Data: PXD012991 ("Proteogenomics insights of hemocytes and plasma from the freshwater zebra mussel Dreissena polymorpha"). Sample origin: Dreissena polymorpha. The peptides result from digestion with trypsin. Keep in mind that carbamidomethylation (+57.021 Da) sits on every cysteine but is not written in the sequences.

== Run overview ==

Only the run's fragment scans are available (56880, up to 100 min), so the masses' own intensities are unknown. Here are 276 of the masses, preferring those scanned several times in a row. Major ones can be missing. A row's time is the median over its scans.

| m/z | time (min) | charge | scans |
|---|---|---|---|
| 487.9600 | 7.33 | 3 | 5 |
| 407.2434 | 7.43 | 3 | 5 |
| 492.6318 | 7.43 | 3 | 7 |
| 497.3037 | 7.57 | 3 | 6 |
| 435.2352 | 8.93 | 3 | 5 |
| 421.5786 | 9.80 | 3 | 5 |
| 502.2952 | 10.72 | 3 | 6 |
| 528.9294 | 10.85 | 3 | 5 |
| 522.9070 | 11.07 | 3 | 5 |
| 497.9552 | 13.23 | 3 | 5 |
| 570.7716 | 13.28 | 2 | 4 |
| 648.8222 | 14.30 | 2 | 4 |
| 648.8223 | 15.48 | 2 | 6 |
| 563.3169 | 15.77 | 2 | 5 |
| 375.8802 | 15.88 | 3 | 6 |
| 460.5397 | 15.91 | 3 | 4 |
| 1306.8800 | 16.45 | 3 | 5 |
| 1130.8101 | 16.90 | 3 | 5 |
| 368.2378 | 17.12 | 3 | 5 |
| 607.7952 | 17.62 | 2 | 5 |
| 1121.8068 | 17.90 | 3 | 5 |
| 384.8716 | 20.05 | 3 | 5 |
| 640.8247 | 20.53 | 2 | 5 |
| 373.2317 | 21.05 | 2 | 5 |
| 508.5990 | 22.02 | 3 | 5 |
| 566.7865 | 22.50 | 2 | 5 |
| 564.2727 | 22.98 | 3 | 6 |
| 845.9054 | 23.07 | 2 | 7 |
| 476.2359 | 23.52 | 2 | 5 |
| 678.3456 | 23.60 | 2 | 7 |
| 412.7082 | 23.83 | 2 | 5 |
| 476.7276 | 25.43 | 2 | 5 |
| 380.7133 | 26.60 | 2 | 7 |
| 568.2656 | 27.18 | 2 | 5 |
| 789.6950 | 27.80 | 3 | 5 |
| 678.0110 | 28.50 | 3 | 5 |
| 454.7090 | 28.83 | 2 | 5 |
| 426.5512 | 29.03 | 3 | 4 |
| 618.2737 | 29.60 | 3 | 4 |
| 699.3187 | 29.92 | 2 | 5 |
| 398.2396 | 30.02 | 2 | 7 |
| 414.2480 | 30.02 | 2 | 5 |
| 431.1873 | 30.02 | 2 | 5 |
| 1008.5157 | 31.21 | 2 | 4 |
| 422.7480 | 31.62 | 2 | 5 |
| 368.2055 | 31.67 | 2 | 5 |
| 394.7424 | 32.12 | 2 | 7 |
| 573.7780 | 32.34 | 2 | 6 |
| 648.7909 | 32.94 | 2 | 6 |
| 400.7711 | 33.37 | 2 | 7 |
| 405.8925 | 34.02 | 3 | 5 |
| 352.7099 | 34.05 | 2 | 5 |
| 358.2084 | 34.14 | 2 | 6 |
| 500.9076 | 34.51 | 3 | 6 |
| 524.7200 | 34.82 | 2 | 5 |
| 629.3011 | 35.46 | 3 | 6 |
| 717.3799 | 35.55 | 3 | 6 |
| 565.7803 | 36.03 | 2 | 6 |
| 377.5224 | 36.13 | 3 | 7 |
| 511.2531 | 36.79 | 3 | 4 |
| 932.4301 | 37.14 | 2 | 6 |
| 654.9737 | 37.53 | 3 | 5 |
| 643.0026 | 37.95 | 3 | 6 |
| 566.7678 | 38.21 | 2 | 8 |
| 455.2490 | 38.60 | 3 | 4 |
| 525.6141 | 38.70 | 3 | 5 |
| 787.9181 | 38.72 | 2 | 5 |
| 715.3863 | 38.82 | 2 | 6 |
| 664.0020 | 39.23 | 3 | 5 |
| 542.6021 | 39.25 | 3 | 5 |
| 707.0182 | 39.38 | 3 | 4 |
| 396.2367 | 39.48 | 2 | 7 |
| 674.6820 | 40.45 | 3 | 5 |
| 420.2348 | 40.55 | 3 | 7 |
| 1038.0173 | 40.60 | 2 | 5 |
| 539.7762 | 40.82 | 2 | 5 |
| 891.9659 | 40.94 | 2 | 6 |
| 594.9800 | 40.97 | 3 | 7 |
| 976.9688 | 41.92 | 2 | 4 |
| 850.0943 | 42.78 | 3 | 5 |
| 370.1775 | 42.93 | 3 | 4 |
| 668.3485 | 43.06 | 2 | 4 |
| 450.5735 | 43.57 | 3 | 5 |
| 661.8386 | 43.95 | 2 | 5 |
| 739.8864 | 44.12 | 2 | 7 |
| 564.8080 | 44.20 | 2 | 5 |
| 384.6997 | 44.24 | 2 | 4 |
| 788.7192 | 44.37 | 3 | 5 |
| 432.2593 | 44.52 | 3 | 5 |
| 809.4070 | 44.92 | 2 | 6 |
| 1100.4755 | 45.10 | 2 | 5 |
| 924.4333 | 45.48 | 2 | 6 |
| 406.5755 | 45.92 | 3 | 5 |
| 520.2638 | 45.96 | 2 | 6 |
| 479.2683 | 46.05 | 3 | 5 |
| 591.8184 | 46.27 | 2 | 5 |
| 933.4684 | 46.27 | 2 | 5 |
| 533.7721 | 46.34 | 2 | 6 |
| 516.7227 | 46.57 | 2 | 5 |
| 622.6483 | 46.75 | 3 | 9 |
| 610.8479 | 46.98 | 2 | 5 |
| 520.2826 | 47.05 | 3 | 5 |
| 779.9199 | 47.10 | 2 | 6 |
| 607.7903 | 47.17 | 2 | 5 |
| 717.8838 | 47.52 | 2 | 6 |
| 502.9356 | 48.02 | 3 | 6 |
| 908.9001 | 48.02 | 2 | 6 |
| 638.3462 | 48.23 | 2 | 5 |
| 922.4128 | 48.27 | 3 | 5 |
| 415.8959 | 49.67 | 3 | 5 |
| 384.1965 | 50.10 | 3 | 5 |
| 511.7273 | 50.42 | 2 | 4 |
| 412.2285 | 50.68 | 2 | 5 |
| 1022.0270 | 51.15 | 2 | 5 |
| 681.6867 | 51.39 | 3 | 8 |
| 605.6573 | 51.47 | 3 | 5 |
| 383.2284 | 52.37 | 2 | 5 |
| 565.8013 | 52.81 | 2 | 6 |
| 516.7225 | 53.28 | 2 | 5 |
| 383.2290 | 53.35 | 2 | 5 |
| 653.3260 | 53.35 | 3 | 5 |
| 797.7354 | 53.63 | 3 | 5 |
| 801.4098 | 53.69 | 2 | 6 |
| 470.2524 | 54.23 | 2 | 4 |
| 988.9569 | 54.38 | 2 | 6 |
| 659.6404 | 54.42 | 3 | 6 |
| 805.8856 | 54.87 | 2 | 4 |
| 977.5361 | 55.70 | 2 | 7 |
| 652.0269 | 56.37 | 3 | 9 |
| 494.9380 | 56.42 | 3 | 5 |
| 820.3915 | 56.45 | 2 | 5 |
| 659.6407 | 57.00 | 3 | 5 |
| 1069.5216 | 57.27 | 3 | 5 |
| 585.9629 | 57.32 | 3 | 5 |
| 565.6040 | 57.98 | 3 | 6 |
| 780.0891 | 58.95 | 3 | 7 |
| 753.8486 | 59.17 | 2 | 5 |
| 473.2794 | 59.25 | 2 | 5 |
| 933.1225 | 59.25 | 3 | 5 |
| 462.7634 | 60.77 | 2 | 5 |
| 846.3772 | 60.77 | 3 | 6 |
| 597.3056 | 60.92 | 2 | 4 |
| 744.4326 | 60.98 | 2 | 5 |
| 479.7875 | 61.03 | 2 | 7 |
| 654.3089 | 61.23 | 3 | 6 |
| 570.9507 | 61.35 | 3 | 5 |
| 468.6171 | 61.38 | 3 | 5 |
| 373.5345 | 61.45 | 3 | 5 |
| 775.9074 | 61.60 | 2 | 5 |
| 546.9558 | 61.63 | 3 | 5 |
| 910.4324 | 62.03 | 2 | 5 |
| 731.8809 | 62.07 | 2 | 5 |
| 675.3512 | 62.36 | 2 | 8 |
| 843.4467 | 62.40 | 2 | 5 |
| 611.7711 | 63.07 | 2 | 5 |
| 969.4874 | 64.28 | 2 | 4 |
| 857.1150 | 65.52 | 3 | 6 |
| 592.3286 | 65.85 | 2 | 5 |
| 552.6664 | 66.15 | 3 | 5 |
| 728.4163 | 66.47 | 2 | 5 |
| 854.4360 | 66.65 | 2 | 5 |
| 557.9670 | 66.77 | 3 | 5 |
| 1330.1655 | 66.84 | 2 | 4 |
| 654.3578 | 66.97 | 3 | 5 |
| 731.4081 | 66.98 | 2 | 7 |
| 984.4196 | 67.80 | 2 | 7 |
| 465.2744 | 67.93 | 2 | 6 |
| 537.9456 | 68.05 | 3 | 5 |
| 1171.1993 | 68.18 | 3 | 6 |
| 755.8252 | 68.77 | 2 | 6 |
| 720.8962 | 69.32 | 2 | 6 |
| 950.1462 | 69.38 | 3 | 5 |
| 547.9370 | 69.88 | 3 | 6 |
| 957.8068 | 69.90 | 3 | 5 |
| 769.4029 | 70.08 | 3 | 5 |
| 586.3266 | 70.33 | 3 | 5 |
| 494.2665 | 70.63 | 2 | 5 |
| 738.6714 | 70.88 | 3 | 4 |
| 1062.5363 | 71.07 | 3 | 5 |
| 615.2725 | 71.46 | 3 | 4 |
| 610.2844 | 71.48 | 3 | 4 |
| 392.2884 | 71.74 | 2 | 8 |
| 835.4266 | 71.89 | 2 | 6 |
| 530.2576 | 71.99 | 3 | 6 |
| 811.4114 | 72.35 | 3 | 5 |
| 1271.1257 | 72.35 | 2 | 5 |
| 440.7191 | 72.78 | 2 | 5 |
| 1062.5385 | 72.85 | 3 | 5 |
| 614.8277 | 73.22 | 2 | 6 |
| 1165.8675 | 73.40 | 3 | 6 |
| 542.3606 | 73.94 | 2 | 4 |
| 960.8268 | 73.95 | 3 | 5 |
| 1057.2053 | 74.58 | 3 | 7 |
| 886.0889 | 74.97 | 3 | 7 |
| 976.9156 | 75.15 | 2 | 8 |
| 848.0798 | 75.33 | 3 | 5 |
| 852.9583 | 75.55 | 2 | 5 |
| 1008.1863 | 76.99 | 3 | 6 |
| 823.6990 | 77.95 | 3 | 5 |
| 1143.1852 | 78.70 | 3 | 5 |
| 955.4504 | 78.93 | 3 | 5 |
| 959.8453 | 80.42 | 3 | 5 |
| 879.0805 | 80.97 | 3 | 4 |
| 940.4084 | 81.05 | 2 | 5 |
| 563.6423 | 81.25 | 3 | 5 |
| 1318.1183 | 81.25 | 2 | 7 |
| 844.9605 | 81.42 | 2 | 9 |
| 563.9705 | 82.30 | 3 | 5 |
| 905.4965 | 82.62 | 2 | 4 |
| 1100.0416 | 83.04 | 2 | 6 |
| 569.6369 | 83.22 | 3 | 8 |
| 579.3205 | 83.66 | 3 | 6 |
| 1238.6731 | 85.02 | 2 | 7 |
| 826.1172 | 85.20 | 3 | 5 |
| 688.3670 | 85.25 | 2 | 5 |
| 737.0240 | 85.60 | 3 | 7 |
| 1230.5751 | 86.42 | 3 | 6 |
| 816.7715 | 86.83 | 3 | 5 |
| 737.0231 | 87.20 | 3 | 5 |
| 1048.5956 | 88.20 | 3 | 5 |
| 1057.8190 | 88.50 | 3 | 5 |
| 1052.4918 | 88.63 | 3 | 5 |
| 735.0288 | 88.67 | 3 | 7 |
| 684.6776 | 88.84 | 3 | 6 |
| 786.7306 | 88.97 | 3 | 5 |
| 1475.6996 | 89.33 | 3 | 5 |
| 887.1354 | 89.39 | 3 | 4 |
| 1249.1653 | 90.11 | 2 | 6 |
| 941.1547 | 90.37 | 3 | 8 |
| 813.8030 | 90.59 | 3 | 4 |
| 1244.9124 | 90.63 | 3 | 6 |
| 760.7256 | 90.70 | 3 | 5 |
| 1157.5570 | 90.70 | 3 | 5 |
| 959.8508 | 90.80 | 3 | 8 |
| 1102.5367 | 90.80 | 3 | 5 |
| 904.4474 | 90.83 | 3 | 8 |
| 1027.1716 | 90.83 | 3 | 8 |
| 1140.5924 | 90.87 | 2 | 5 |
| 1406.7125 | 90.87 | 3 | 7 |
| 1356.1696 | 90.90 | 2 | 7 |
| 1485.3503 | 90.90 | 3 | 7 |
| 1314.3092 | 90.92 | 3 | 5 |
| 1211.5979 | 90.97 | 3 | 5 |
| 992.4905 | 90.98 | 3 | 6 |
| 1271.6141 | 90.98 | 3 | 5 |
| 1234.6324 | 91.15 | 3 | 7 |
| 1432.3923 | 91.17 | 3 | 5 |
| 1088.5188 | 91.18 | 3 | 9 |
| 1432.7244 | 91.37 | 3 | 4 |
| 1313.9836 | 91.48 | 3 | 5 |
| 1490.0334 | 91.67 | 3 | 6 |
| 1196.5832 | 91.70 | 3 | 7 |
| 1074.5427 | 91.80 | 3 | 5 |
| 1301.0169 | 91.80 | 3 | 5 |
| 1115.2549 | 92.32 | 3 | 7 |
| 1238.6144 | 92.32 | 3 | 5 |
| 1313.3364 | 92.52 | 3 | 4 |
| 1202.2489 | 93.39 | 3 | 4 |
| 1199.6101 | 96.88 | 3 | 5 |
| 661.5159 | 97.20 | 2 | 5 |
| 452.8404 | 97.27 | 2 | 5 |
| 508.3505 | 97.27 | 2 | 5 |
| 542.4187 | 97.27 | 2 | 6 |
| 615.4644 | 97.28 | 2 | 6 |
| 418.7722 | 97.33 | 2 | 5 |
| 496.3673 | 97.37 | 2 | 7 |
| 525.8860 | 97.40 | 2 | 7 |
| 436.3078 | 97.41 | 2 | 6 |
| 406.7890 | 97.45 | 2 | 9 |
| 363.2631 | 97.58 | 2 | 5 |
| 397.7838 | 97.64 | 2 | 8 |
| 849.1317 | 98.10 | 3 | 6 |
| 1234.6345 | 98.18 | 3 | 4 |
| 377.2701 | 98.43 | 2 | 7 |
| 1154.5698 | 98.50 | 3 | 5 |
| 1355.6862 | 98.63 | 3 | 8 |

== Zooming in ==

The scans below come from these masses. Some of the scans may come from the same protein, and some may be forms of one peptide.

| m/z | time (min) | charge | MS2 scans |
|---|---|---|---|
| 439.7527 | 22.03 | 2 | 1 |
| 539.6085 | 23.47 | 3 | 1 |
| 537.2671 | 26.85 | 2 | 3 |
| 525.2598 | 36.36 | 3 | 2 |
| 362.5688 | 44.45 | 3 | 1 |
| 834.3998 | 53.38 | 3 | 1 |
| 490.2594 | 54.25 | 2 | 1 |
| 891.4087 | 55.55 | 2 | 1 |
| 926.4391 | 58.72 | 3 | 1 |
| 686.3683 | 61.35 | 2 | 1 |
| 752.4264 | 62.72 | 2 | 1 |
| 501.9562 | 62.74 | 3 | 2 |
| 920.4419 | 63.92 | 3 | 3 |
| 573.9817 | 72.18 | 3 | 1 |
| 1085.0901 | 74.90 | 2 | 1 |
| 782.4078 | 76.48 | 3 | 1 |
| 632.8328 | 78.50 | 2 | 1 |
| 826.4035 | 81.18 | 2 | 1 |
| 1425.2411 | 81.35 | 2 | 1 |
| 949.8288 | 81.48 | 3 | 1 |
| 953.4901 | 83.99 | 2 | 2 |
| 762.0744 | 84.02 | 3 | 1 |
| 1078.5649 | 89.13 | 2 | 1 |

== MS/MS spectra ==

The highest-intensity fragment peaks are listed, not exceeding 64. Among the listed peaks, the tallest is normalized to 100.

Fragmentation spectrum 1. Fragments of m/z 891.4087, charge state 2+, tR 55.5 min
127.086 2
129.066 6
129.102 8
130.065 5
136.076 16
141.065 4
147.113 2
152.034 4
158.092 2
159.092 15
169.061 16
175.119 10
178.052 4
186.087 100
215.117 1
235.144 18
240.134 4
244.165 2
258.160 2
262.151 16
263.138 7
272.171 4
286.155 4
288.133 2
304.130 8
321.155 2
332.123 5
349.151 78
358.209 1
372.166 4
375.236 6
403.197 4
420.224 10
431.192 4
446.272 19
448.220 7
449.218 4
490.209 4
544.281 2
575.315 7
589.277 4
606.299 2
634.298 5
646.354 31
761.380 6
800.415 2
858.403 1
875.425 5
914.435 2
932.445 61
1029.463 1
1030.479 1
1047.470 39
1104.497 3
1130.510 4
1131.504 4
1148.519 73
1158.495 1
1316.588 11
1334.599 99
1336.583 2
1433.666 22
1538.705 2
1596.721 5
Top candidate: GQYVWTDGNDAEAISR, probability 0.99
Matched peaks: imm(Y) = 136.076, a_2 = 158.092, imm(W) = 159.092, b_2-NH3 = 169.061, y_1 = 175.119, b_2 = 186.087, int(YV-CO) = 235.144, int(VW-CO) = 258.160, y_2 = 262.151, int(YV) = 263.138, int(VW) = 286.155, int(WT) = 288.133, a_3 = 321.155, b_3-NH3 = 332.123, b_3 = 349.151, y_3-NH3 = 358.209, y_3 = 375.236, a_4 = 420.224, b_4-NH3 = 431.192, y_4 = 446.272, b_4 = 448.220, int(YVW) = 449.218, y_5 = 575.315, b_5 = 634.298, y_6 = 646.354, y_7 = 761.380, y_8-NH3 = 858.403, y_8 = 875.425, y_9-H2O = 914.435, y_9 = 932.445, y_10-H2O = 1029.463, y_10 = 1047.470, y_11-H2O = 1130.510, y_11-H2O iso1 = 1131.504, y_11 = 1148.519, y_12-H2O = 1316.588, y_12 = 1334.599, y_13 = 1433.666, y_14 = 1596.721

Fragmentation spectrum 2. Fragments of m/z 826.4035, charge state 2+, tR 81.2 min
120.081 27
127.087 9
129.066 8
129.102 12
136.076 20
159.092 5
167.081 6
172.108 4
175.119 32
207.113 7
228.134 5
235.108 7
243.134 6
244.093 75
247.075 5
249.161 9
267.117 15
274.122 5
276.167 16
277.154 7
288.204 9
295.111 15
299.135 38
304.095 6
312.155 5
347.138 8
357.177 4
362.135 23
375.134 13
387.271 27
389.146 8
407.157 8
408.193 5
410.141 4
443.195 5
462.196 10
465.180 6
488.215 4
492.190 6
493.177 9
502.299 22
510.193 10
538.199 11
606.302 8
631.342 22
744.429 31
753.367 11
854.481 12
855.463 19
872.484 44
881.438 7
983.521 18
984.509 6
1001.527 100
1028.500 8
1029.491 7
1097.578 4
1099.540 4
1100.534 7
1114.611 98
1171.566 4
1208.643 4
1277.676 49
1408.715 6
Top candidate: unidentified

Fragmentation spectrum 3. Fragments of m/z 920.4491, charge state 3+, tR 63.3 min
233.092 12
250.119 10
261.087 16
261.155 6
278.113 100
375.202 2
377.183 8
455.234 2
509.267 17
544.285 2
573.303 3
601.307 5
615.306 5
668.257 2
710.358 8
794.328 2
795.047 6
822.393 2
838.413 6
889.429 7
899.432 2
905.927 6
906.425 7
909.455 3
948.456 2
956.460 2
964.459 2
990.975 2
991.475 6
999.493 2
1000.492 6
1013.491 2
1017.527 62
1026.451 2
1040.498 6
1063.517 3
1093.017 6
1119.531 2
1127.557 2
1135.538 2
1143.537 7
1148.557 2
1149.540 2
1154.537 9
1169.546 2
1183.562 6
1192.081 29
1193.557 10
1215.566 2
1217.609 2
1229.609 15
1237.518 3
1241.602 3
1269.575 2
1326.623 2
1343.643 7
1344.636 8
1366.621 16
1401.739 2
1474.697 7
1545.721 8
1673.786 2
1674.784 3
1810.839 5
Top candidate: YNVPTGFGIHQAMNPDPYRGPWGGK, probability 0.90
Matched peaks: a_2 = 250.119, b_2-NH3 = 261.087, y_3 = 261.155, b_2 = 278.113, int(GFGI) = 375.202, b_3 = 377.183, y_9 2+ = 509.267, y_5 = 544.285, int(PTGFGI) = 573.303, y_6 = 601.307, y_11 2+ = 615.306, y_22 3+ = 795.047, y_16 2+ = 905.927, y_16 2+ iso1 = 906.425, y_18 2+ = 990.975, y_9-NH3 = 1000.492, y_9 = 1017.527, y_20 2+ = 1093.017, y_21 2+ = 1143.537, y_22-NH3 2+ = 1183.562, y_22 2+ = 1192.081, y_11 = 1229.609, y_23 2+ = 1241.602, b_23-H2O 2+ = 1269.575, y_12-NH3 = 1326.623, y_12 = 1343.643, y_12 iso1 = 1344.636, y_13 = 1474.697, y_14 = 1545.721, y_15 = 1673.786, y_15 iso1 = 1674.784, y_16 = 1810.839

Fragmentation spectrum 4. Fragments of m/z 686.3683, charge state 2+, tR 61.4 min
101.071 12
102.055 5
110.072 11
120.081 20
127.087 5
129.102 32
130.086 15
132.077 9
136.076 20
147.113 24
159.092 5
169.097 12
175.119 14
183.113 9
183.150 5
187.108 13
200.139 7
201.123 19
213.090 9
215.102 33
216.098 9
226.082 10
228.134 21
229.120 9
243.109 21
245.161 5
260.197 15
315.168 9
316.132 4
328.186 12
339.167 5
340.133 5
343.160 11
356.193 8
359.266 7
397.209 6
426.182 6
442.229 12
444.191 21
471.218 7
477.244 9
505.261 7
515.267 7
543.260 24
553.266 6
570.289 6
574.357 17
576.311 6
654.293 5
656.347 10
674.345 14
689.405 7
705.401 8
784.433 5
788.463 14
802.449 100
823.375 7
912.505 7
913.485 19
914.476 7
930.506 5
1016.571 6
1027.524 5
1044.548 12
Top candidate: VDLNQPMSQVLK, probability 0.99
Matched peaks: imm(Q) = 101.071, y_1-H2O = 129.102, y_1-NH3 = 130.086, y_1 = 147.113, a_2 = 187.108, int(DL-CO) = 201.123, b_2 = 215.102, int(SQ) = 216.098, int(DL) = 229.120, int(NQ) = 243.109, y_2 = 260.197, int(SQV) = 315.168, int(PMS) = 316.132, b_3 = 328.186, int(DLN) = 343.160, y_3 = 359.266, b_4 = 442.229, int(QPMS) = 444.191, int(PMSQV) = 543.260, b_5-NH3 = 553.266, b_5 = 570.289, y_5 = 574.357, int(PMSQVL) = 656.347, y_6 = 705.401, y_7-H2O = 784.433, y_7 = 802.449, y_8-H2O = 912.505, y_8-NH3 = 913.485, y_8 = 930.506, y_9-NH3 = 1027.524, y_9 = 1044.548
Probable co-eluting peptide: AGVQDIVLVGGSTR/2 at m/z 686.38, with y_1 = 175.119, b_3 = 228.134, b_4 = 356.193, b_5 = 471.218, y_5 = 477.244, y_6 = 576.311, y_8 = 788.463, y_10 = 1016.571

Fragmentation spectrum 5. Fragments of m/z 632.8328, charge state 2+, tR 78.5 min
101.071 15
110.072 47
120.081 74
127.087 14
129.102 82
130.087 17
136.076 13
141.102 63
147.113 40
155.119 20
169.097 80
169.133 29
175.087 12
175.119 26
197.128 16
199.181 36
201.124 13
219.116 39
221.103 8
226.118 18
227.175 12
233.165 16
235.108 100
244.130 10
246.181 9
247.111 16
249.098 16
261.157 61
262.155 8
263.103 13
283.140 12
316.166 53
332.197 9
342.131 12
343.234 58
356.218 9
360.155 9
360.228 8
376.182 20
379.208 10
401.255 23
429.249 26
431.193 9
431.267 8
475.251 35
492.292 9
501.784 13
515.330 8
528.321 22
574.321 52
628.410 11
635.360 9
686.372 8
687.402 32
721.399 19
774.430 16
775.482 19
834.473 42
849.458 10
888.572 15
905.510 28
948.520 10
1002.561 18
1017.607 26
Top candidate: DFPAFIVVDNK, probability 0.99
Matched peaks: imm(F) = 120.081, y_1-H2O = 129.102, y_1-NH3 = 130.087, y_1 = 147.113, a_2 = 235.108, y_2-NH3 = 244.130, y_2 = 261.157, b_2 = 263.103, int(FPA) = 316.166, int(AFI) = 332.197, b_3 = 360.155, int(FIV) = 360.228, y_3 = 376.182, int(PAFI) = 429.249, b_4 = 431.193, int(AFIV) = 431.267, y_4 = 475.251, y_9 2+ = 501.784, int(PAFIV) = 528.321, y_5 = 574.321, y_6 = 687.402, y_7 = 834.473, y_8 = 905.510, y_9 = 1002.561

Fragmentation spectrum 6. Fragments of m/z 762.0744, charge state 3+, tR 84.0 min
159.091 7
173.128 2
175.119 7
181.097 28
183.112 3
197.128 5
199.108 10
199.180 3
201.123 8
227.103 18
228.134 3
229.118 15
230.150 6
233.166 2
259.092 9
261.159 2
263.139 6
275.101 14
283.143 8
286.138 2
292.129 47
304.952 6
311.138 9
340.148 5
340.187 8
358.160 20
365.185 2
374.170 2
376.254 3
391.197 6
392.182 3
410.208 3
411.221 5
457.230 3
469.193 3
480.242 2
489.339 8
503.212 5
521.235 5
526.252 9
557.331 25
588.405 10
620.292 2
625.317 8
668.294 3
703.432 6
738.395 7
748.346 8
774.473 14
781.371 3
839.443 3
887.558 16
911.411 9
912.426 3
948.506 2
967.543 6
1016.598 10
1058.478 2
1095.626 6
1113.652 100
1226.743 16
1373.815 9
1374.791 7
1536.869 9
Top candidate: YQVEEVYFLPEIADVLTKK, probability 0.99
Matched peaks: int(PE-CO) = 199.108, int(VE-CO) = 201.123, int(PE) = 227.103, int(QV) = 228.134, int(VE) = 229.118, int(TK) = 230.150, int(FL-CO) = 233.166, int(EE) = 259.092, int(FL) = 261.159, int(VY) = 263.139, b_2-NH3 = 275.101, int(YF-CO) = 283.143, int(ADV) = 286.138, b_2 = 292.129, int(YF) = 311.138, int(VEE-H2O) = 340.148, int(LPE) = 340.187, int(VEE) = 358.160, b_3-NH3 = 374.170, y_3 = 376.254, b_3 = 391.197, int(EVY) = 392.182, int(VYF) = 410.208, int(PEIA) = 411.221, int(VEEV) = 457.230, y_4 = 489.339, b_4-NH3 = 503.212, int(PEIAD) = 526.252, y_10 2+ = 557.331, y_5 = 588.405, int(PEIADV) = 625.317, y_6 = 703.432, b_6 = 748.346, y_7 = 774.473, y_8 = 887.558, b_7 = 911.411, y_9 = 1016.598, b_8 = 1058.478, y_10-H2O = 1095.626, y_10 = 1113.652, y_11 = 1226.743, y_12 = 1373.815, y_13 = 1536.869

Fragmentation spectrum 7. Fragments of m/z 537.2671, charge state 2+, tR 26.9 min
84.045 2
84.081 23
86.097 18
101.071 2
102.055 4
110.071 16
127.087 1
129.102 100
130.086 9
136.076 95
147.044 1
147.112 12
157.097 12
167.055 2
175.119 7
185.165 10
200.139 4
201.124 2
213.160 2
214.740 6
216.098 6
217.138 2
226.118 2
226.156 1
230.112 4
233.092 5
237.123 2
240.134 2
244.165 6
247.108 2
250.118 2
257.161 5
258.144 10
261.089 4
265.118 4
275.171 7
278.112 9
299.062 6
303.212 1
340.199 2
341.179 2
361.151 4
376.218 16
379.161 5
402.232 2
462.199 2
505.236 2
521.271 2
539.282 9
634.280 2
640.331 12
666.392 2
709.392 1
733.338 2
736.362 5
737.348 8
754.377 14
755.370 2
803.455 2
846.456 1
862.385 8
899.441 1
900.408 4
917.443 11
Top candidate: GVYNTYTQK, probability 0.99
Matched peaks: imm(Q-NH3) = 84.045, imm(K-NH3) = 84.081, imm(Q) = 101.071, a_2 = 129.102, y_1-NH3 = 130.086, imm(Y) = 136.076, y_1 = 147.112, b_2 = 157.097, int(NT) = 216.098, int(TQ) = 230.112, int(TY-CO) = 237.123, int(TY-H2O) = 247.108, int(YN-CO) = 250.118, y_2-H2O = 257.161, y_2-NH3 = 258.144, int(TY) = 265.118, y_2 = 275.171, int(YN) = 278.112, int(YNT-H2O) = 361.151, y_3 = 376.218, int(YNT) = 379.161, y_4-H2O = 521.271, y_4 = 539.282, y_5 = 640.331, y_6-H2O = 736.362, y_6-NH3 = 737.348, y_6 = 754.377, y_7-NH3 = 900.408, y_7 = 917.443

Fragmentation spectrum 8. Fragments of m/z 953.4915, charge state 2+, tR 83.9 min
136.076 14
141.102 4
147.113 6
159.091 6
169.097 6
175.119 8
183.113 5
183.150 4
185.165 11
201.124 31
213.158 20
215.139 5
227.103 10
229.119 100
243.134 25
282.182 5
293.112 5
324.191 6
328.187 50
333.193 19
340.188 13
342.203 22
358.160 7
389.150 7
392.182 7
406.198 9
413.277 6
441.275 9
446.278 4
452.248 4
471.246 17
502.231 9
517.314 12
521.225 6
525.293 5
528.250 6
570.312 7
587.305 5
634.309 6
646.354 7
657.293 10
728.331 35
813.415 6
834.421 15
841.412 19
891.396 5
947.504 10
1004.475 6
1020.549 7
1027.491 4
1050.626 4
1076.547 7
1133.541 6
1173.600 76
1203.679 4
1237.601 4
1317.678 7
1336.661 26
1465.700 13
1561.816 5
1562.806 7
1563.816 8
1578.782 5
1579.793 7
Top candidate: VEVLEYPELGMEAIWK, probability 0.99
Matched peaks: imm(Y) = 136.076, y_1 = 147.113, imm(W) = 159.091, int(VL-CO) = 185.165, a_2 = 201.124, int(VL) = 213.158, int(LE-CO) = 215.139, int(PE) = 227.103, b_2 = 229.119, int(LE) = 243.134, int(EY) = 293.112, int(EVL-H2O) = 324.191, b_3 = 328.187, y_2 = 333.193, int(PEL) = 340.188, int(EVL) = 342.203, int(GMEA) = 389.150, int(LEY) = 406.198, a_4 = 413.277, b_4 = 441.275, y_3 = 446.278, int(EVLE) = 471.246, y_4 = 517.314, int(PELGM) = 528.250, b_5 = 570.312, y_10 2+ = 587.305, y_5 = 646.354, int(PELGME) = 657.293, y_7 = 834.421, y_8 = 947.504, y_9 = 1076.547, y_10 = 1173.600, y_11 = 1336.661, y_12 = 1465.700, y_13 = 1578.782, y_13 iso1 = 1579.793

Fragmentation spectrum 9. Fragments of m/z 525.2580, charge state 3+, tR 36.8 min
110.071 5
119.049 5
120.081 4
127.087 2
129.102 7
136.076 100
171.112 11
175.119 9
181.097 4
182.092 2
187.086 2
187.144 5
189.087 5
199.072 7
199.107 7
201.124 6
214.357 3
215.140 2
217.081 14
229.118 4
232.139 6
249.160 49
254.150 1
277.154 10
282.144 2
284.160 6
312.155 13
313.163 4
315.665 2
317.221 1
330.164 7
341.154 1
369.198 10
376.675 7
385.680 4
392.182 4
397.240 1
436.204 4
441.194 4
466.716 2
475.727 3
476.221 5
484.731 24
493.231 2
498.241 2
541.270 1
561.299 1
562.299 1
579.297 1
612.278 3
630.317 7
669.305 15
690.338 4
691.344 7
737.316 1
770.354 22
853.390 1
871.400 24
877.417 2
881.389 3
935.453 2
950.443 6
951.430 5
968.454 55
Top candidate: YLDTLPTTGNEHGR, probability 0.99
Matched peaks: imm(H) = 110.071, imm(Y) = 136.076, int(PT-CO) = 171.112, y_1 = 175.119, int(PT-H2O) = 181.097, int(TL-CO) = 187.144, int(DT-CO) = 189.087, int(DT-H2O) = 199.072, int(PT) = 199.107, int(LD-CO) = 201.124, int(TL) = 215.140, int(DT) = 217.081, int(LD) = 229.118, y_2 = 232.139, a_2 = 249.160, b_2 = 277.154, int(LDT-H2O) = 312.155, int(LDT) = 330.164, y_3 = 369.198, y_7-H2O 2+ = 376.675, y_7 2+ = 385.680, b_3 = 392.182, y_8 2+ = 436.204, y_9-H2O 2+ = 475.727, y_9-NH3 2+ = 476.221, y_9 2+ = 484.731, b_4 = 493.231, y_4 = 498.241, y_10 2+ = 541.270, y_5 = 612.278, y_6 = 669.305, y_7 = 770.354, y_8-H2O = 853.390, y_8 = 871.400, y_9-H2O = 950.443, y_9-NH3 = 951.430, y_9 = 968.454

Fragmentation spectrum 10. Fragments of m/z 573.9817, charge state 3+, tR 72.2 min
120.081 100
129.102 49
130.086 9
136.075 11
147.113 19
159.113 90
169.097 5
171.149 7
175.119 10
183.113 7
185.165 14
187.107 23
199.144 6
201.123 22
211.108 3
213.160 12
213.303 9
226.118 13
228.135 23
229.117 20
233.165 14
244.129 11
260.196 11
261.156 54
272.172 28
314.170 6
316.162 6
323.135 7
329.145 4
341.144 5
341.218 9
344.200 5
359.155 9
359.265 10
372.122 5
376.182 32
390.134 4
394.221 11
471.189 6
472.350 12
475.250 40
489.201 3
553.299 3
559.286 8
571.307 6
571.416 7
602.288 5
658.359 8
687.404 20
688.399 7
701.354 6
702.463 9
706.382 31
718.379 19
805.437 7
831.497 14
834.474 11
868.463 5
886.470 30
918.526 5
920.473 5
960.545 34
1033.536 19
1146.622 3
Relative to scan 5, this peptide measures about 455.27 Da heavier. Shared peaks include scan 5's y_1, y_2, y_3, y_4, y_6 and y_7. Moved by the same mass: that scan's b_2 to 718.379 (b_6 here), b_4 to 886.470 (b_8 here).
Top candidate: VEVKDFPAFIVVDNK, probability 0.99
Matched peaks: imm(F) = 120.081, y_1-H2O = 129.102, y_1-NH3 = 130.086, y_1 = 147.113, int(PA) = 169.097, int(VV-CO) = 171.149, int(IV-CO) = 185.165, int(VV) = 199.144, a_2 = 201.123, b_2-H2O = 211.108, int(IV) = 213.160, b_2 = 229.117, y_2-NH3 = 244.129, y_2 = 261.156, int(VVD) = 314.170, int(VDN) = 329.145, y_6 2+ = 344.200, y_3-NH3 = 359.155, y_3 = 376.182, y_4 = 475.250, b_5-H2O = 553.299, b_5 = 571.307, y_6 = 687.404, b_6-NH3 = 701.354, b_6 = 718.379, y_7 = 834.474, b_8-H2O = 868.463, b_8 = 886.470, b_9 = 1033.536, b_10 = 1146.622

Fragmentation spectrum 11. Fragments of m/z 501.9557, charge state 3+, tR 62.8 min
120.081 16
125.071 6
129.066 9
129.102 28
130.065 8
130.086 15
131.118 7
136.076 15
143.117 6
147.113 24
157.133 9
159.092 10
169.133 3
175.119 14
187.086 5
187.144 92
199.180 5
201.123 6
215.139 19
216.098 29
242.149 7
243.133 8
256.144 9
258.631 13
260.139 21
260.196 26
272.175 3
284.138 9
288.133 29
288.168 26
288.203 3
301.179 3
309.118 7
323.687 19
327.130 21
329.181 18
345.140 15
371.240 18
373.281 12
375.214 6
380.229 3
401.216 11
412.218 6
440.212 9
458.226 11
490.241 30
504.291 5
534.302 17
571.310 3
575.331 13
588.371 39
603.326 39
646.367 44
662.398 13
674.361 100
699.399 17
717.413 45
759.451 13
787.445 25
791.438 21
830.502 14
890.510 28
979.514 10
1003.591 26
Top candidate: AFRDLALESQILK, probability 0.99
Matched peaks: imm(F) = 120.081, y_1-H2O = 129.102, y_1-NH3 = 130.086, y_1 = 147.113, y_3 2+ = 187.144, int(SQ) = 216.098, int(QI) = 242.149, int(LE) = 243.133, y_2 = 260.196, int(ESQ-H2O) = 327.130, int(SQI) = 329.181, int(ESQ) = 345.140, y_3 = 373.281, b_3 = 375.214, int(LESQ) = 458.226, b_4 = 490.241, a_5 = 575.331, y_5 = 588.371, b_5 = 603.326, a_6 = 646.367, b_6 = 674.361, y_6-H2O = 699.399, y_6 = 717.413, a_7 = 759.451, b_7 = 787.445, y_7 = 830.502
Probable co-eluting peptide: TLTWLVEKYPVR/3 at m/z 502.29, with y_1 = 175.119, b_2 = 215.139, y_3 = 371.240, y_4 = 534.302, y_5 = 662.398, y_6 = 791.438, y_7 = 890.510, y_8 = 1003.591

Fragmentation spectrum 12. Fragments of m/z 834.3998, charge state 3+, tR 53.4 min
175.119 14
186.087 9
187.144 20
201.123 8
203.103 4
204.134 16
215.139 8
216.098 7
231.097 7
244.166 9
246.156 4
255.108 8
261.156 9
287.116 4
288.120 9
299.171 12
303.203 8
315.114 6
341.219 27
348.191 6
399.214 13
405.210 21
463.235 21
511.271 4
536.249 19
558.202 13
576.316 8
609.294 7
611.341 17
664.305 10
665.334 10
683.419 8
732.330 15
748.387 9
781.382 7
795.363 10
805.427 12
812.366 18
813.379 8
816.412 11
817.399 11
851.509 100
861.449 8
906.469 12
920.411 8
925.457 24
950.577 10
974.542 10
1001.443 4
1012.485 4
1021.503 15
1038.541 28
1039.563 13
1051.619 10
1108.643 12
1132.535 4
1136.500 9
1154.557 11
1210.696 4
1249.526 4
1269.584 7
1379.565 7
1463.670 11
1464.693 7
Top candidate: NASIAAHM[+15.9949]ILPGCQDTGTAICVGK, probability 0.99
Matched peaks: b_2 = 186.087, y_2 = 204.134, b_3-H2O = 255.108, y_3 = 303.203, int(PGC) = 315.114, y_4 = 463.235, b_10-NH3 2+ = 511.271, y_5 = 576.316, b_7 = 665.334, y_14 2+ = 732.330, y_7 = 748.387, y_8 = 805.427, b_8 = 812.366, y_9 = 906.469, b_9 = 925.457, b_10-CH4SO = 974.542, y_10 = 1021.503, b_10 = 1038.541, y_11-NH3 = 1132.535, y_14 = 1463.670
Probable co-eluting peptide: TIENTGTVPAPAVQIR/2 at m/z 833.96, with y_1 = 175.119, b_2 = 215.139, y_6 = 683.419, b_8 = 816.412, y_8 = 851.509, y_9 = 950.577, y_10 = 1051.619, y_11 = 1108.643

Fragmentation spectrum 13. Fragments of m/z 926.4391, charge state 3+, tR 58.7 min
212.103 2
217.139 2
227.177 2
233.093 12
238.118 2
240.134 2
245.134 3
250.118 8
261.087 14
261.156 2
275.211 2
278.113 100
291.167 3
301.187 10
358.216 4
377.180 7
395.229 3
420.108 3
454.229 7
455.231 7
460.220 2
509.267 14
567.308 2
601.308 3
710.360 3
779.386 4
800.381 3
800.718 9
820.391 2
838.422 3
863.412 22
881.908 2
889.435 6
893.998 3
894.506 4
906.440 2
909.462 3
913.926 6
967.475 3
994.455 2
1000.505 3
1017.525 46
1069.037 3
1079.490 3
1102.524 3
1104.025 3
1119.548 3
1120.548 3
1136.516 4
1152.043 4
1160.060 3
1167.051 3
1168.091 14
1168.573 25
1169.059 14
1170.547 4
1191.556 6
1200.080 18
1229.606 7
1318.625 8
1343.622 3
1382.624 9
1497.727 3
Top candidate: YNVPTGFGIHQAM[+15.9949]NPDPYRGPWGGK picked at isotope +2, probability 0.85; or another sequence or form, probability 0.15
Matched peaks: int(NP) = 212.103, a_2 = 250.118, b_2-NH3 = 261.087, y_3 = 261.156, b_2 = 278.113, b_3 = 377.180, int(PTGFG) = 460.220, y_9 2+ = 509.267, y_6 = 601.308, y_22 3+ = 800.381, y_22 3+ iso1 = 800.718, y_16 2+ = 913.926, y_9-NH3 = 1000.505, y_9 = 1017.525, b_19-NH3 2+ = 1079.490, y_22-NH3 2+ = 1191.556, y_22 2+ = 1200.080, y_11 = 1229.606, y_14-CH4SO = 1497.727

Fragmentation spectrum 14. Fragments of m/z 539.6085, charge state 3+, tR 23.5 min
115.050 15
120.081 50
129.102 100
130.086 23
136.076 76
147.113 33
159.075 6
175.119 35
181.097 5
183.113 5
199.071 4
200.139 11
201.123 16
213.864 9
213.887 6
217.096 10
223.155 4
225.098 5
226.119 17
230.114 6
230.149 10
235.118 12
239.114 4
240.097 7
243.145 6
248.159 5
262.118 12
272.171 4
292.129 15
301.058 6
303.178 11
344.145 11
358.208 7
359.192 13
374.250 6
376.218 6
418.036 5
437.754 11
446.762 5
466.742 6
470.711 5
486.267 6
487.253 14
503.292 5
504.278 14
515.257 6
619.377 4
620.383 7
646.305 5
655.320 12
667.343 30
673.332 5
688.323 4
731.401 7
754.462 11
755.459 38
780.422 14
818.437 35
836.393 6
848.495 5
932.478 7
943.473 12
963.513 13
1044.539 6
Top candidate: GGGSANKTYLYQQTK picked at isotope +1, probability 0.99
Matched peaks: b_2 = 115.050, y_1-H2O = 129.102, y_1-NH3 = 130.086, imm(Y) = 136.076, y_1 = 147.113, y_2-H2O = 230.149, y_2 = 248.159, y_3-H2O = 358.208, y_3-NH3 = 359.192, y_3 = 376.218, y_4-H2O = 486.267, y_4-NH3 = 487.253, y_4 = 504.278, b_8-H2O = 655.320, y_5 = 667.343, b_8 = 673.332, y_6 = 780.422, b_9 = 836.393, y_8 = 1044.539

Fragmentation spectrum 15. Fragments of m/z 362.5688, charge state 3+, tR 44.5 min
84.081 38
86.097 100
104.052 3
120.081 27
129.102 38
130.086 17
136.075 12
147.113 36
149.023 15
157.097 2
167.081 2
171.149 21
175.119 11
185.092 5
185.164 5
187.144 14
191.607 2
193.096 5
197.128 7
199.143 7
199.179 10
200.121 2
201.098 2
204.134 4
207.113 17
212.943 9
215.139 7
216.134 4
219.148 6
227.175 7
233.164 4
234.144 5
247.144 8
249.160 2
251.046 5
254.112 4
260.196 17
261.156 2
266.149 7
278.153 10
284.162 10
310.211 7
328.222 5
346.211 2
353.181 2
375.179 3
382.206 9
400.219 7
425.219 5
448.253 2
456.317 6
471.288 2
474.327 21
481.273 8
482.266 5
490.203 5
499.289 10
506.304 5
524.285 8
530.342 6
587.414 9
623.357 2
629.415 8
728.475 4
Top candidate: KSPSVLLTLK, probability 0.99
Matched peaks: imm(K-NH3) = 84.081, imm(L/I) = 86.097, y_1-H2O = 129.102, y_1-NH3 = 130.086, y_1 = 147.113, b_3 2+ = 157.097, b_4-H2O 2+ = 191.607, b_2 = 216.134, y_2 = 260.196, int(PSV-H2O) = 266.149, int(PSV) = 284.162, int(LLT-H2O) = 310.211, int(LLT) = 328.222, b_4-H2O = 382.206, b_4 = 400.219, y_4-H2O = 456.317, y_4 = 474.327, b_5-H2O = 481.273, b_5 = 499.289, y_5 = 587.414

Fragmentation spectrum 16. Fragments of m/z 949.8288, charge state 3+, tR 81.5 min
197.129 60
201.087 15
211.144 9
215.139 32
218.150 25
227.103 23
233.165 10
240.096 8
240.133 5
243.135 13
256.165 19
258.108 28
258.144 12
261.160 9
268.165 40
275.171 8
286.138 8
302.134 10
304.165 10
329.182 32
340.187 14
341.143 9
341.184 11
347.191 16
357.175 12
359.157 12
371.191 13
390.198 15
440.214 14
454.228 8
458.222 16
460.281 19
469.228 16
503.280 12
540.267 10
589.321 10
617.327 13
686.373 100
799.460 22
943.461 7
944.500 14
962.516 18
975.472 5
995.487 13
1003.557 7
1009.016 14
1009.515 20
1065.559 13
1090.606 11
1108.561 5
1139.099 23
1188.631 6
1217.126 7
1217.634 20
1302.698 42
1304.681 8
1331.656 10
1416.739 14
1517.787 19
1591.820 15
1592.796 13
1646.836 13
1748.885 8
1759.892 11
Top candidate: ITAEGVFLEQLETNPDKYLPEIEAK, probability 0.99
Matched peaks: b_2-H2O = 197.129, int(AE) = 201.087, int(LP) = 211.144, b_2 = 215.139, y_2 = 218.150, int(PE) = 227.103, int(FL-CO) = 233.165, int(EQ-H2O) = 240.096, int(LE) = 243.135, int(EQ) = 258.108, int(FL) = 261.160, b_3-H2O = 268.165, int(EGV) = 286.138, int(TAE) = 302.134, int(GVF) = 304.165, y_3-H2O = 329.182, int(LPE) = 340.187, int(PDK) = 341.184, y_3 = 347.191, int(AEGV) = 357.175, int(TAEG) = 359.157, int(LEQ) = 371.191, b_5-H2O = 454.228, y_4 = 460.281, int(PEIE) = 469.228, int(PEIEA) = 540.267, y_5 = 589.321, int(PDKYL) = 617.327, y_6 = 686.373, y_7 = 799.460, y_16 2+ = 944.500, y_8 = 962.516, y_17 2+ = 1009.016, y_17 2+ iso1 = 1009.515, y_18 2+ = 1065.559, y_9 = 1090.606, y_19 2+ = 1139.099, y_20 2+ = 1188.631, y_21 2+ = 1217.126, y_21 2+ iso1 = 1217.634, y_11 = 1302.698, y_12 = 1416.739, y_13 = 1517.787, y_14 = 1646.836, y_15 = 1759.892

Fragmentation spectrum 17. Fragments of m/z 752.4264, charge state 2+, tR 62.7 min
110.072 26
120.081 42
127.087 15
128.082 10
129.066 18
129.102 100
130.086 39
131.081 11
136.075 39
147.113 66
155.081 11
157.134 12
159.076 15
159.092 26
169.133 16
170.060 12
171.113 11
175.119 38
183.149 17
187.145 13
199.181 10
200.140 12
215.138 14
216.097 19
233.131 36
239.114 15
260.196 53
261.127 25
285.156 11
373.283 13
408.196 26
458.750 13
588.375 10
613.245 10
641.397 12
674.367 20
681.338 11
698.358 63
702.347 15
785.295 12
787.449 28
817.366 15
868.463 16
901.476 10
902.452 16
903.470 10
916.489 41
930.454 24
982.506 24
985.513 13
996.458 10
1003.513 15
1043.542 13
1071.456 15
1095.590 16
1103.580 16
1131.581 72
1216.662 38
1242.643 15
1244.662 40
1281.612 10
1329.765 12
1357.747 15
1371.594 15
The same neutral mass as scan 11, in a different charge state and at about the same time. Shared peaks include scan 11's b_6, b_7, y_1, y_2, y_3 and y_5.
Top candidate: AFRDLALESQILK, probability 0.90
Matched peaks: imm(F) = 120.081, y_1-H2O = 129.102, y_1-NH3 = 130.086, y_1 = 147.113, y_2 = 260.196, y_3 = 373.283, b_8 2+ = 458.750, y_5 = 588.375, b_6 = 674.367, b_7 = 787.449, b_8 = 916.489, b_9-H2O = 985.513, b_9 = 1003.513, a_10 = 1103.580, b_10 = 1131.581, a_11 = 1216.662, b_11 = 1244.662, b_12 = 1357.747
Probable co-eluting peptide: M[+15.9949]IFINGIPGANPSR/2 at m/z 751.90, with y_1 = 175.119, b_2 = 261.127, b_3 = 408.196, y_7 = 698.358, y_9 = 868.463, y_10 = 982.506, y_11 = 1095.590

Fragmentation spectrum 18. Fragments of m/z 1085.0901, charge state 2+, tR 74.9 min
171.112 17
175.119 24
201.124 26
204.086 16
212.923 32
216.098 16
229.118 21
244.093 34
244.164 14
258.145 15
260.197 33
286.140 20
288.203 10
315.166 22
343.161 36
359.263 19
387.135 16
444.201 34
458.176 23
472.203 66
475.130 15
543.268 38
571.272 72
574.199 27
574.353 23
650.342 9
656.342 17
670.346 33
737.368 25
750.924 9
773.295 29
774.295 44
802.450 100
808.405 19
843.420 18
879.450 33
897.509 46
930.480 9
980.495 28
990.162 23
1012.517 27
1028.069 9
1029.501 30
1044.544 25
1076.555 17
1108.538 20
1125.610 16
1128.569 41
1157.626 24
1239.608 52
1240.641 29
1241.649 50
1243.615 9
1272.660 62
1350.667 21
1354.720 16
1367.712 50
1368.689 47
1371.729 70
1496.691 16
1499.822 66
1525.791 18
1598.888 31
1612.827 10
Compared with scan 4, the neutral mass is about 797.44 Da heavier. Recurring here: that scan's y_2, y_3, y_5, y_7 and y_9. Shifted by that mass: scan 4's b_3 to 1125.610 (b_11 here), b_5 to 1367.712 (b_13 here).
Top candidate: DLGGEVVKVDLNQPMSQVLK, probability 0.90
Matched peaks: int(LG) = 171.112, a_2 = 201.124, int(SQ) = 216.098, b_2 = 229.118, int(GGE) = 244.093, a_3 = 258.145, y_2 = 260.197, b_3 = 286.140, a_4 = 315.166, b_4 = 343.161, y_3 = 359.263, b_5 = 472.203, b_6 = 571.272, y_5 = 574.353, int(PMSQVL) = 656.342, b_7 = 670.346, y_7 = 802.450, b_9 = 897.509, b_10 = 1012.517, y_9 = 1044.544, parent-NH3 2+ = 1076.555, b_11 = 1125.610, y_10 = 1157.626, y_11 = 1272.660, b_13-NH3 = 1350.667, y_12-NH3 = 1354.720, b_13 = 1367.712, y_12 = 1371.729, y_13 = 1499.822, y_14 = 1598.888

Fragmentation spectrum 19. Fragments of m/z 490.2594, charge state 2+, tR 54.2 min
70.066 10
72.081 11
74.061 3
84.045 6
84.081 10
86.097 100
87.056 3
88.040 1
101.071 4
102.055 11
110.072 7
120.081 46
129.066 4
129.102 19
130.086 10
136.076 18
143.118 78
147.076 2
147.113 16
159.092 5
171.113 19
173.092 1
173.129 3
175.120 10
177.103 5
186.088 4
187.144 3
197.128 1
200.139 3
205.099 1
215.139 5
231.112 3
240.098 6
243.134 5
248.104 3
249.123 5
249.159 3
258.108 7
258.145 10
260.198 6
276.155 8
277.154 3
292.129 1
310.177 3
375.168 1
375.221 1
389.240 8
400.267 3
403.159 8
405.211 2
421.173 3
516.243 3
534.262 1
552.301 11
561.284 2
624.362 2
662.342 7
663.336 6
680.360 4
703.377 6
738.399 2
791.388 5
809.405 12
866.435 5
Top candidate: LGFTADDLK, probability 0.95; or GLEQYLEK, probability 0.05
Different peptides fit this precursor.
Matched peaks (first sequence): imm(T) = 74.061, imm(K-NH3) = 84.081, imm(L/I) = 86.097, imm(D) = 88.040, imm(F) = 120.081, y_1-H2O = 129.102, y_1-NH3 = 130.086, a_2 = 143.118, y_1 = 147.113, b_2 = 171.113, int(TA) = 173.092, int(GF-CO) = 177.103, int(GF) = 205.099, int(FT-H2O) = 231.112, int(FT) = 249.123, y_2 = 260.198, y_3 = 375.221, y_7 2+ = 405.211, y_5 = 561.284, y_6 = 662.342, y_7-H2O = 791.388, y_7 = 809.405, y_8 = 866.435

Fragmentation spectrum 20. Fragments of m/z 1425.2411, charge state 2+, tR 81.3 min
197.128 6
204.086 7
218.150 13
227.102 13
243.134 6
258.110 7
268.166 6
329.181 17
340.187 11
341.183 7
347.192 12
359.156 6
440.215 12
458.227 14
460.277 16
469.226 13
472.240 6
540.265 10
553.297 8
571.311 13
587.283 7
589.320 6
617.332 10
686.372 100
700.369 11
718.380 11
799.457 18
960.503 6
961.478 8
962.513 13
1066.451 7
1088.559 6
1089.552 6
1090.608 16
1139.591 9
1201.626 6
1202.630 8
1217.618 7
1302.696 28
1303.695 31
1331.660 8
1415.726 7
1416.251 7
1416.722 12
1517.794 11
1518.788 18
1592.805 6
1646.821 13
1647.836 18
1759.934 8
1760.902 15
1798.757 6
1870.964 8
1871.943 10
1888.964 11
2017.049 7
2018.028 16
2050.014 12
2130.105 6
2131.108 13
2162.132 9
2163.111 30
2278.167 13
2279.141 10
Top candidate: ITAEGVFLEQ[+0.9840]LETNPDKYLPEIEAK picked at isotope +1, probability 0.80; or ITAEGVFLEQLETN[+0.9840]PDKYLPEIEAK picked at isotope +1, probability 0.05
Matched peaks (first sequence): b_2-H2O = 197.128, y_2 = 218.150, int(PE) = 227.102, int(LE) = 243.134, int(AEG) = 258.110, b_3-H2O = 268.166, y_3-H2O = 329.181, int(LPE) = 340.187, int(PDK) = 341.183, y_3 = 347.192, int(TAEG) = 359.156, int(LETN) = 458.227, y_4 = 460.277, b_5 = 472.240, int(PEIEA) = 540.265, b_6-H2O = 553.297, b_6 = 571.311, y_5 = 589.320, int(PDKYL) = 617.332, y_6 = 686.372, b_7-H2O = 700.369, b_7 = 718.380, y_7 = 799.457, b_9 = 960.503, y_8 = 962.513, b_10 = 1089.552, y_9 = 1090.608, y_19 2+ = 1139.591, b_11 = 1202.630, y_21 2+ = 1217.618, y_11 = 1302.696, y_11 iso1 = 1303.695, b_12 = 1331.660, parent-H2O 2+ = 1415.726, y_12 = 1416.722, y_13 = 1517.794, y_13 iso1 = 1518.788, y_14 = 1646.821, y_14 iso1 = 1647.836, y_15 = 1759.934, y_16-H2O = 1870.964, y_16-NH3 = 1871.943, y_16 = 1888.964, y_17 = 2018.028, b_18 = 2050.014, y_18 = 2131.108, b_19 = 2163.111, y_19 = 2278.167

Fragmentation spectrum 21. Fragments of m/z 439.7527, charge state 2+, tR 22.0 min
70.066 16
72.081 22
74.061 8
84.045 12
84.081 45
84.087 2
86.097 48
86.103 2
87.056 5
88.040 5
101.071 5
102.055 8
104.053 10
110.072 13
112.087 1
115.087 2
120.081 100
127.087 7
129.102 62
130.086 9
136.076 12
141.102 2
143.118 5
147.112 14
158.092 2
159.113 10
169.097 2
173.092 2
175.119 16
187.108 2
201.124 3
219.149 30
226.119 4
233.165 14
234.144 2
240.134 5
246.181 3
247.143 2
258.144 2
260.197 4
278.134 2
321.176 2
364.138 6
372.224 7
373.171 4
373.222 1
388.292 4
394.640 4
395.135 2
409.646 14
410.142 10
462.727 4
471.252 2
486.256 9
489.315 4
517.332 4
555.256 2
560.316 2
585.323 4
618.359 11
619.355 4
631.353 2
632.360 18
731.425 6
Top candidate: FVDEKIK, probability 0.95
Matched peaks: imm(V) = 72.081, imm(E-H2O) = 84.045, imm(K-NH3) = 84.081, imm(L/I) = 86.097, imm(D) = 88.040, imm(E) = 102.055, imm(F) = 120.081, y_1-H2O = 129.102, y_1-NH3 = 130.086, y_1 = 147.112, a_2 = 219.149, int(EK-H2O) = 240.134, b_2 = 247.143, int(EK) = 258.144, y_2 = 260.197, int(DEK) = 373.171, y_3 = 388.292, int(DEKI) = 486.256, y_4 = 517.332, y_5 = 632.360, y_6 = 731.425

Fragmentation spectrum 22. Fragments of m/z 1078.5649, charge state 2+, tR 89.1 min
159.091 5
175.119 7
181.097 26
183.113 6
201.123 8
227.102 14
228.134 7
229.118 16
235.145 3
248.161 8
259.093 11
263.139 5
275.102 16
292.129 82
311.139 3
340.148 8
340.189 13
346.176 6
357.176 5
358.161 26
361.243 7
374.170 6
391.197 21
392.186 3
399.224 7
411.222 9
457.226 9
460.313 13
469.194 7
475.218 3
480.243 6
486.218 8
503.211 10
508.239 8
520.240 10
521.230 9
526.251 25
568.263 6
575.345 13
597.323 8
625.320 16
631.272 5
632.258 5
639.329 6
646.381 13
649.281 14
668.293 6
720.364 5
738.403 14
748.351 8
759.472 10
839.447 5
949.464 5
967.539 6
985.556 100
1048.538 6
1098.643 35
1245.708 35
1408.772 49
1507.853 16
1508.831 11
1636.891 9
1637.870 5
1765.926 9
Against scan 6, the neutral mass is about 128.09 Da lighter. The peaks in common include that scan's b_2, b_3 and b_6. Moved by the same mass: that scan's y_3 to 248.161 (y_2 here), y_4 to 361.243 (y_3 here), y_5 to 460.313 (y_4 here), y_6 to 575.345 (y_5 here), y_7 to 646.381 (y_6 here).
Top candidate: YQVEEVYFLPEIADVLTK, probability 0.99
Matched peaks: int(VE-CO) = 201.123, int(PE) = 227.102, int(QV) = 228.134, int(VE) = 229.118, int(VY-CO) = 235.145, y_2 = 248.161, int(EE) = 259.093, int(VY) = 263.139, b_2-NH3 = 275.102, b_2 = 292.129, int(YF) = 311.139, int(VEE-H2O) = 340.148, int(LPE) = 340.189, int(QVE) = 357.176, int(VEE) = 358.161, y_3 = 361.243, b_3-NH3 = 374.170, b_3 = 391.197, int(IADV) = 399.224, int(PEIA) = 411.222, int(VEEV) = 457.226, y_4 = 460.313, int(QVEE) = 486.218, b_4-NH3 = 503.211, b_4 = 520.240, int(PEIAD) = 526.251, y_5 = 575.345, int(PEIADV) = 625.320, b_5-H2O = 631.272, b_5-NH3 = 632.258, y_6 = 646.381, b_5 = 649.281, b_6 = 748.351, y_9-H2O = 967.539, y_9 = 985.556, y_10 = 1098.643, y_11 = 1245.708, y_12 = 1408.772, y_13 = 1507.853, y_14 = 1636.891, y_15 = 1765.926

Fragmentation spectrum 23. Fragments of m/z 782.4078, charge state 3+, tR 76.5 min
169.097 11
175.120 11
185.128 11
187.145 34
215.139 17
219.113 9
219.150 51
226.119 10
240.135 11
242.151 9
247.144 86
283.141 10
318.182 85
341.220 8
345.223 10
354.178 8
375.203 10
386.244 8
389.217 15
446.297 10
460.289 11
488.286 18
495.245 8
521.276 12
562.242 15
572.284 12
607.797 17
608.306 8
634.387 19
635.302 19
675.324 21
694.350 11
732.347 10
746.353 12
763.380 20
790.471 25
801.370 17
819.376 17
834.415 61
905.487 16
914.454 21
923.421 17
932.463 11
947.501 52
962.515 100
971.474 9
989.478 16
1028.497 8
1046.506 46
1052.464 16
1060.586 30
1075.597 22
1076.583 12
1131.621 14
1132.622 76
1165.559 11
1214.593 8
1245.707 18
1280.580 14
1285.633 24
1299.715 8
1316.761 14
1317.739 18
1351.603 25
Top candidate: HGGFYLGSIGGPAAILAQNCITK, probability 0.99
Matched peaks: int(GPA) = 226.119, int(PAA) = 240.135, int(GGPA) = 283.141, b_10 2+ = 495.245, y_4 = 521.276, b_5 = 562.242, b_12 2+ = 572.284, b_13 2+ = 607.797, b_6 = 675.324, b_7 = 732.347, y_6-NH3 = 746.353, y_6 = 763.380, b_8-H2O = 801.370, b_8 = 819.376, y_7 = 834.415, b_9-H2O = 914.454, b_9 = 932.463, y_8 = 947.501, b_10-H2O = 971.474, b_10 = 989.478, b_11-H2O = 1028.497, b_11 = 1046.506, y_9 = 1060.586, y_10 = 1131.621, b_13 = 1214.593, b_14 = 1285.633, y_12 = 1299.715
Probable co-eluting peptide: VFALGIGDGVSTSLVK/2 at m/z 781.94, with b_2 = 247.144, b_3 = 318.182, y_4 = 446.297, b_5 = 488.286, y_8 = 790.471, y_10 = 962.515, y_11 = 1075.597, y_12 = 1132.622, y_13 = 1245.707

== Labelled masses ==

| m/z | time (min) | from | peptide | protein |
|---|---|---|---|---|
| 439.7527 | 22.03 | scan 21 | FVDEKIK | fumarate hydratase (A0A9D3Y1U5) |
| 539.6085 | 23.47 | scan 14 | GGGSANKTYLYQQTK picked at isotope +1 | fumarate hydratase (A0A9D3Y1U5) |
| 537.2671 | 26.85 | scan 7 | GVYNTYTQK | fumarate hydratase (A0A9D3Y1U5) |
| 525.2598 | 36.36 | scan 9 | YLDTLPTTGNEHGR | a variant or close relative of fumarate hydratase (A0A9D3Y1U5) |
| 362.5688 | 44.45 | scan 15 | KSPSVLLTLK | Xaa-Pro dipeptidase (A0A9D4IG83) |
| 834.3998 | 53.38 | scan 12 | NASIAAHM[+15.9949]ILPGCQDTGTAICVGK | fumarate hydratase (A0A9D3Y1U5) |
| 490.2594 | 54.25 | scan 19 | LGFTADDLK | Alpha-N-acetylglucosaminidase (A0A9D4MBT2) |
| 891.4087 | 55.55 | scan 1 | GQYVWTDGNDAEAISR | fumarate hydratase (A0A9D3Y1U5) |
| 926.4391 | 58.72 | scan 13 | YNVPTGFGIHQAM[+15.9949]NPDPYRGPWGGK picked at isotope +2 | Uncharacterized protein (A0A9D4IDY6) |
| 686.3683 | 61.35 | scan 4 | VDLNQPMSQVLK | fumarate hydratase (A0A9D3Y1U5) |
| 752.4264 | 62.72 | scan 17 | AFRDLALESQILK | fumarate hydratase (A0A9D3Y1U5) |
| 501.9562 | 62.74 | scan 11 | AFRDLALESQILK | fumarate hydratase (A0A9D3Y1U5) |
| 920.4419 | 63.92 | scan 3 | YNVPTGFGIHQAMNPDPYRGPWGGK | Uncharacterized protein (A0A9D4IDY6) |
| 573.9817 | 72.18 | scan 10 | VEVKDFPAFIVVDNK | fumarate hydratase (A0A9D3Y1U5) |
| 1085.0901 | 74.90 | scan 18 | DLGGEVVKVDLNQPMSQVLK | fumarate hydratase (A0A9D3Y1U5) |
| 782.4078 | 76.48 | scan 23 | HGGFYLGSIGGPAAILAQNCITK | fumarate hydratase (A0A9D3Y1U5) |
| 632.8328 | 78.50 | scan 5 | DFPAFIVVDNK | fumarate hydratase (A0A9D3Y1U5) |
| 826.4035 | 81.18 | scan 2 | unassigned | - |
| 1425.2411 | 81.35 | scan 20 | ITAEGVFLEQ[+0.9840]LETNPDKYLPEIEAK picked at isotope +1 (uncertain) | fumarate hydratase (A0A9D3Y1U5) |
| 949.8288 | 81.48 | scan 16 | ITAEGVFLEQLETNPDKYLPEIEAK | fumarate hydratase (A0A9D3Y1U5) |
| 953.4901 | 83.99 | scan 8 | VEVLEYPELGMEAIWK | fumarate hydratase (A0A9D3Y1U5) |
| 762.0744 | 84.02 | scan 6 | YQVEEVYFLPEIADVLTKK | Xaa-Pro dipeptidase (A0A9D4IG83) |
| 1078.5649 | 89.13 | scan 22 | YQVEEVYFLPEIADVLTK | Xaa-Pro dipeptidase (A0A9D4IG83) |

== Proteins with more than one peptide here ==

- Scans 1, 4, 5, 7, 8, 9, 10, 11, 12, 14, 16, 17, 18, 20, 21 and 23: 14 peptides of fumarate hydratase (DPMN_191874, A0A9D3Y1U5) or of its close relatives.
- Scans 6, 15 and 22: 3 peptides of Xaa-Pro dipeptidase (DPMN_175637, A0A9D4IG83). These scans cover residues 122-149 of its 500 residues.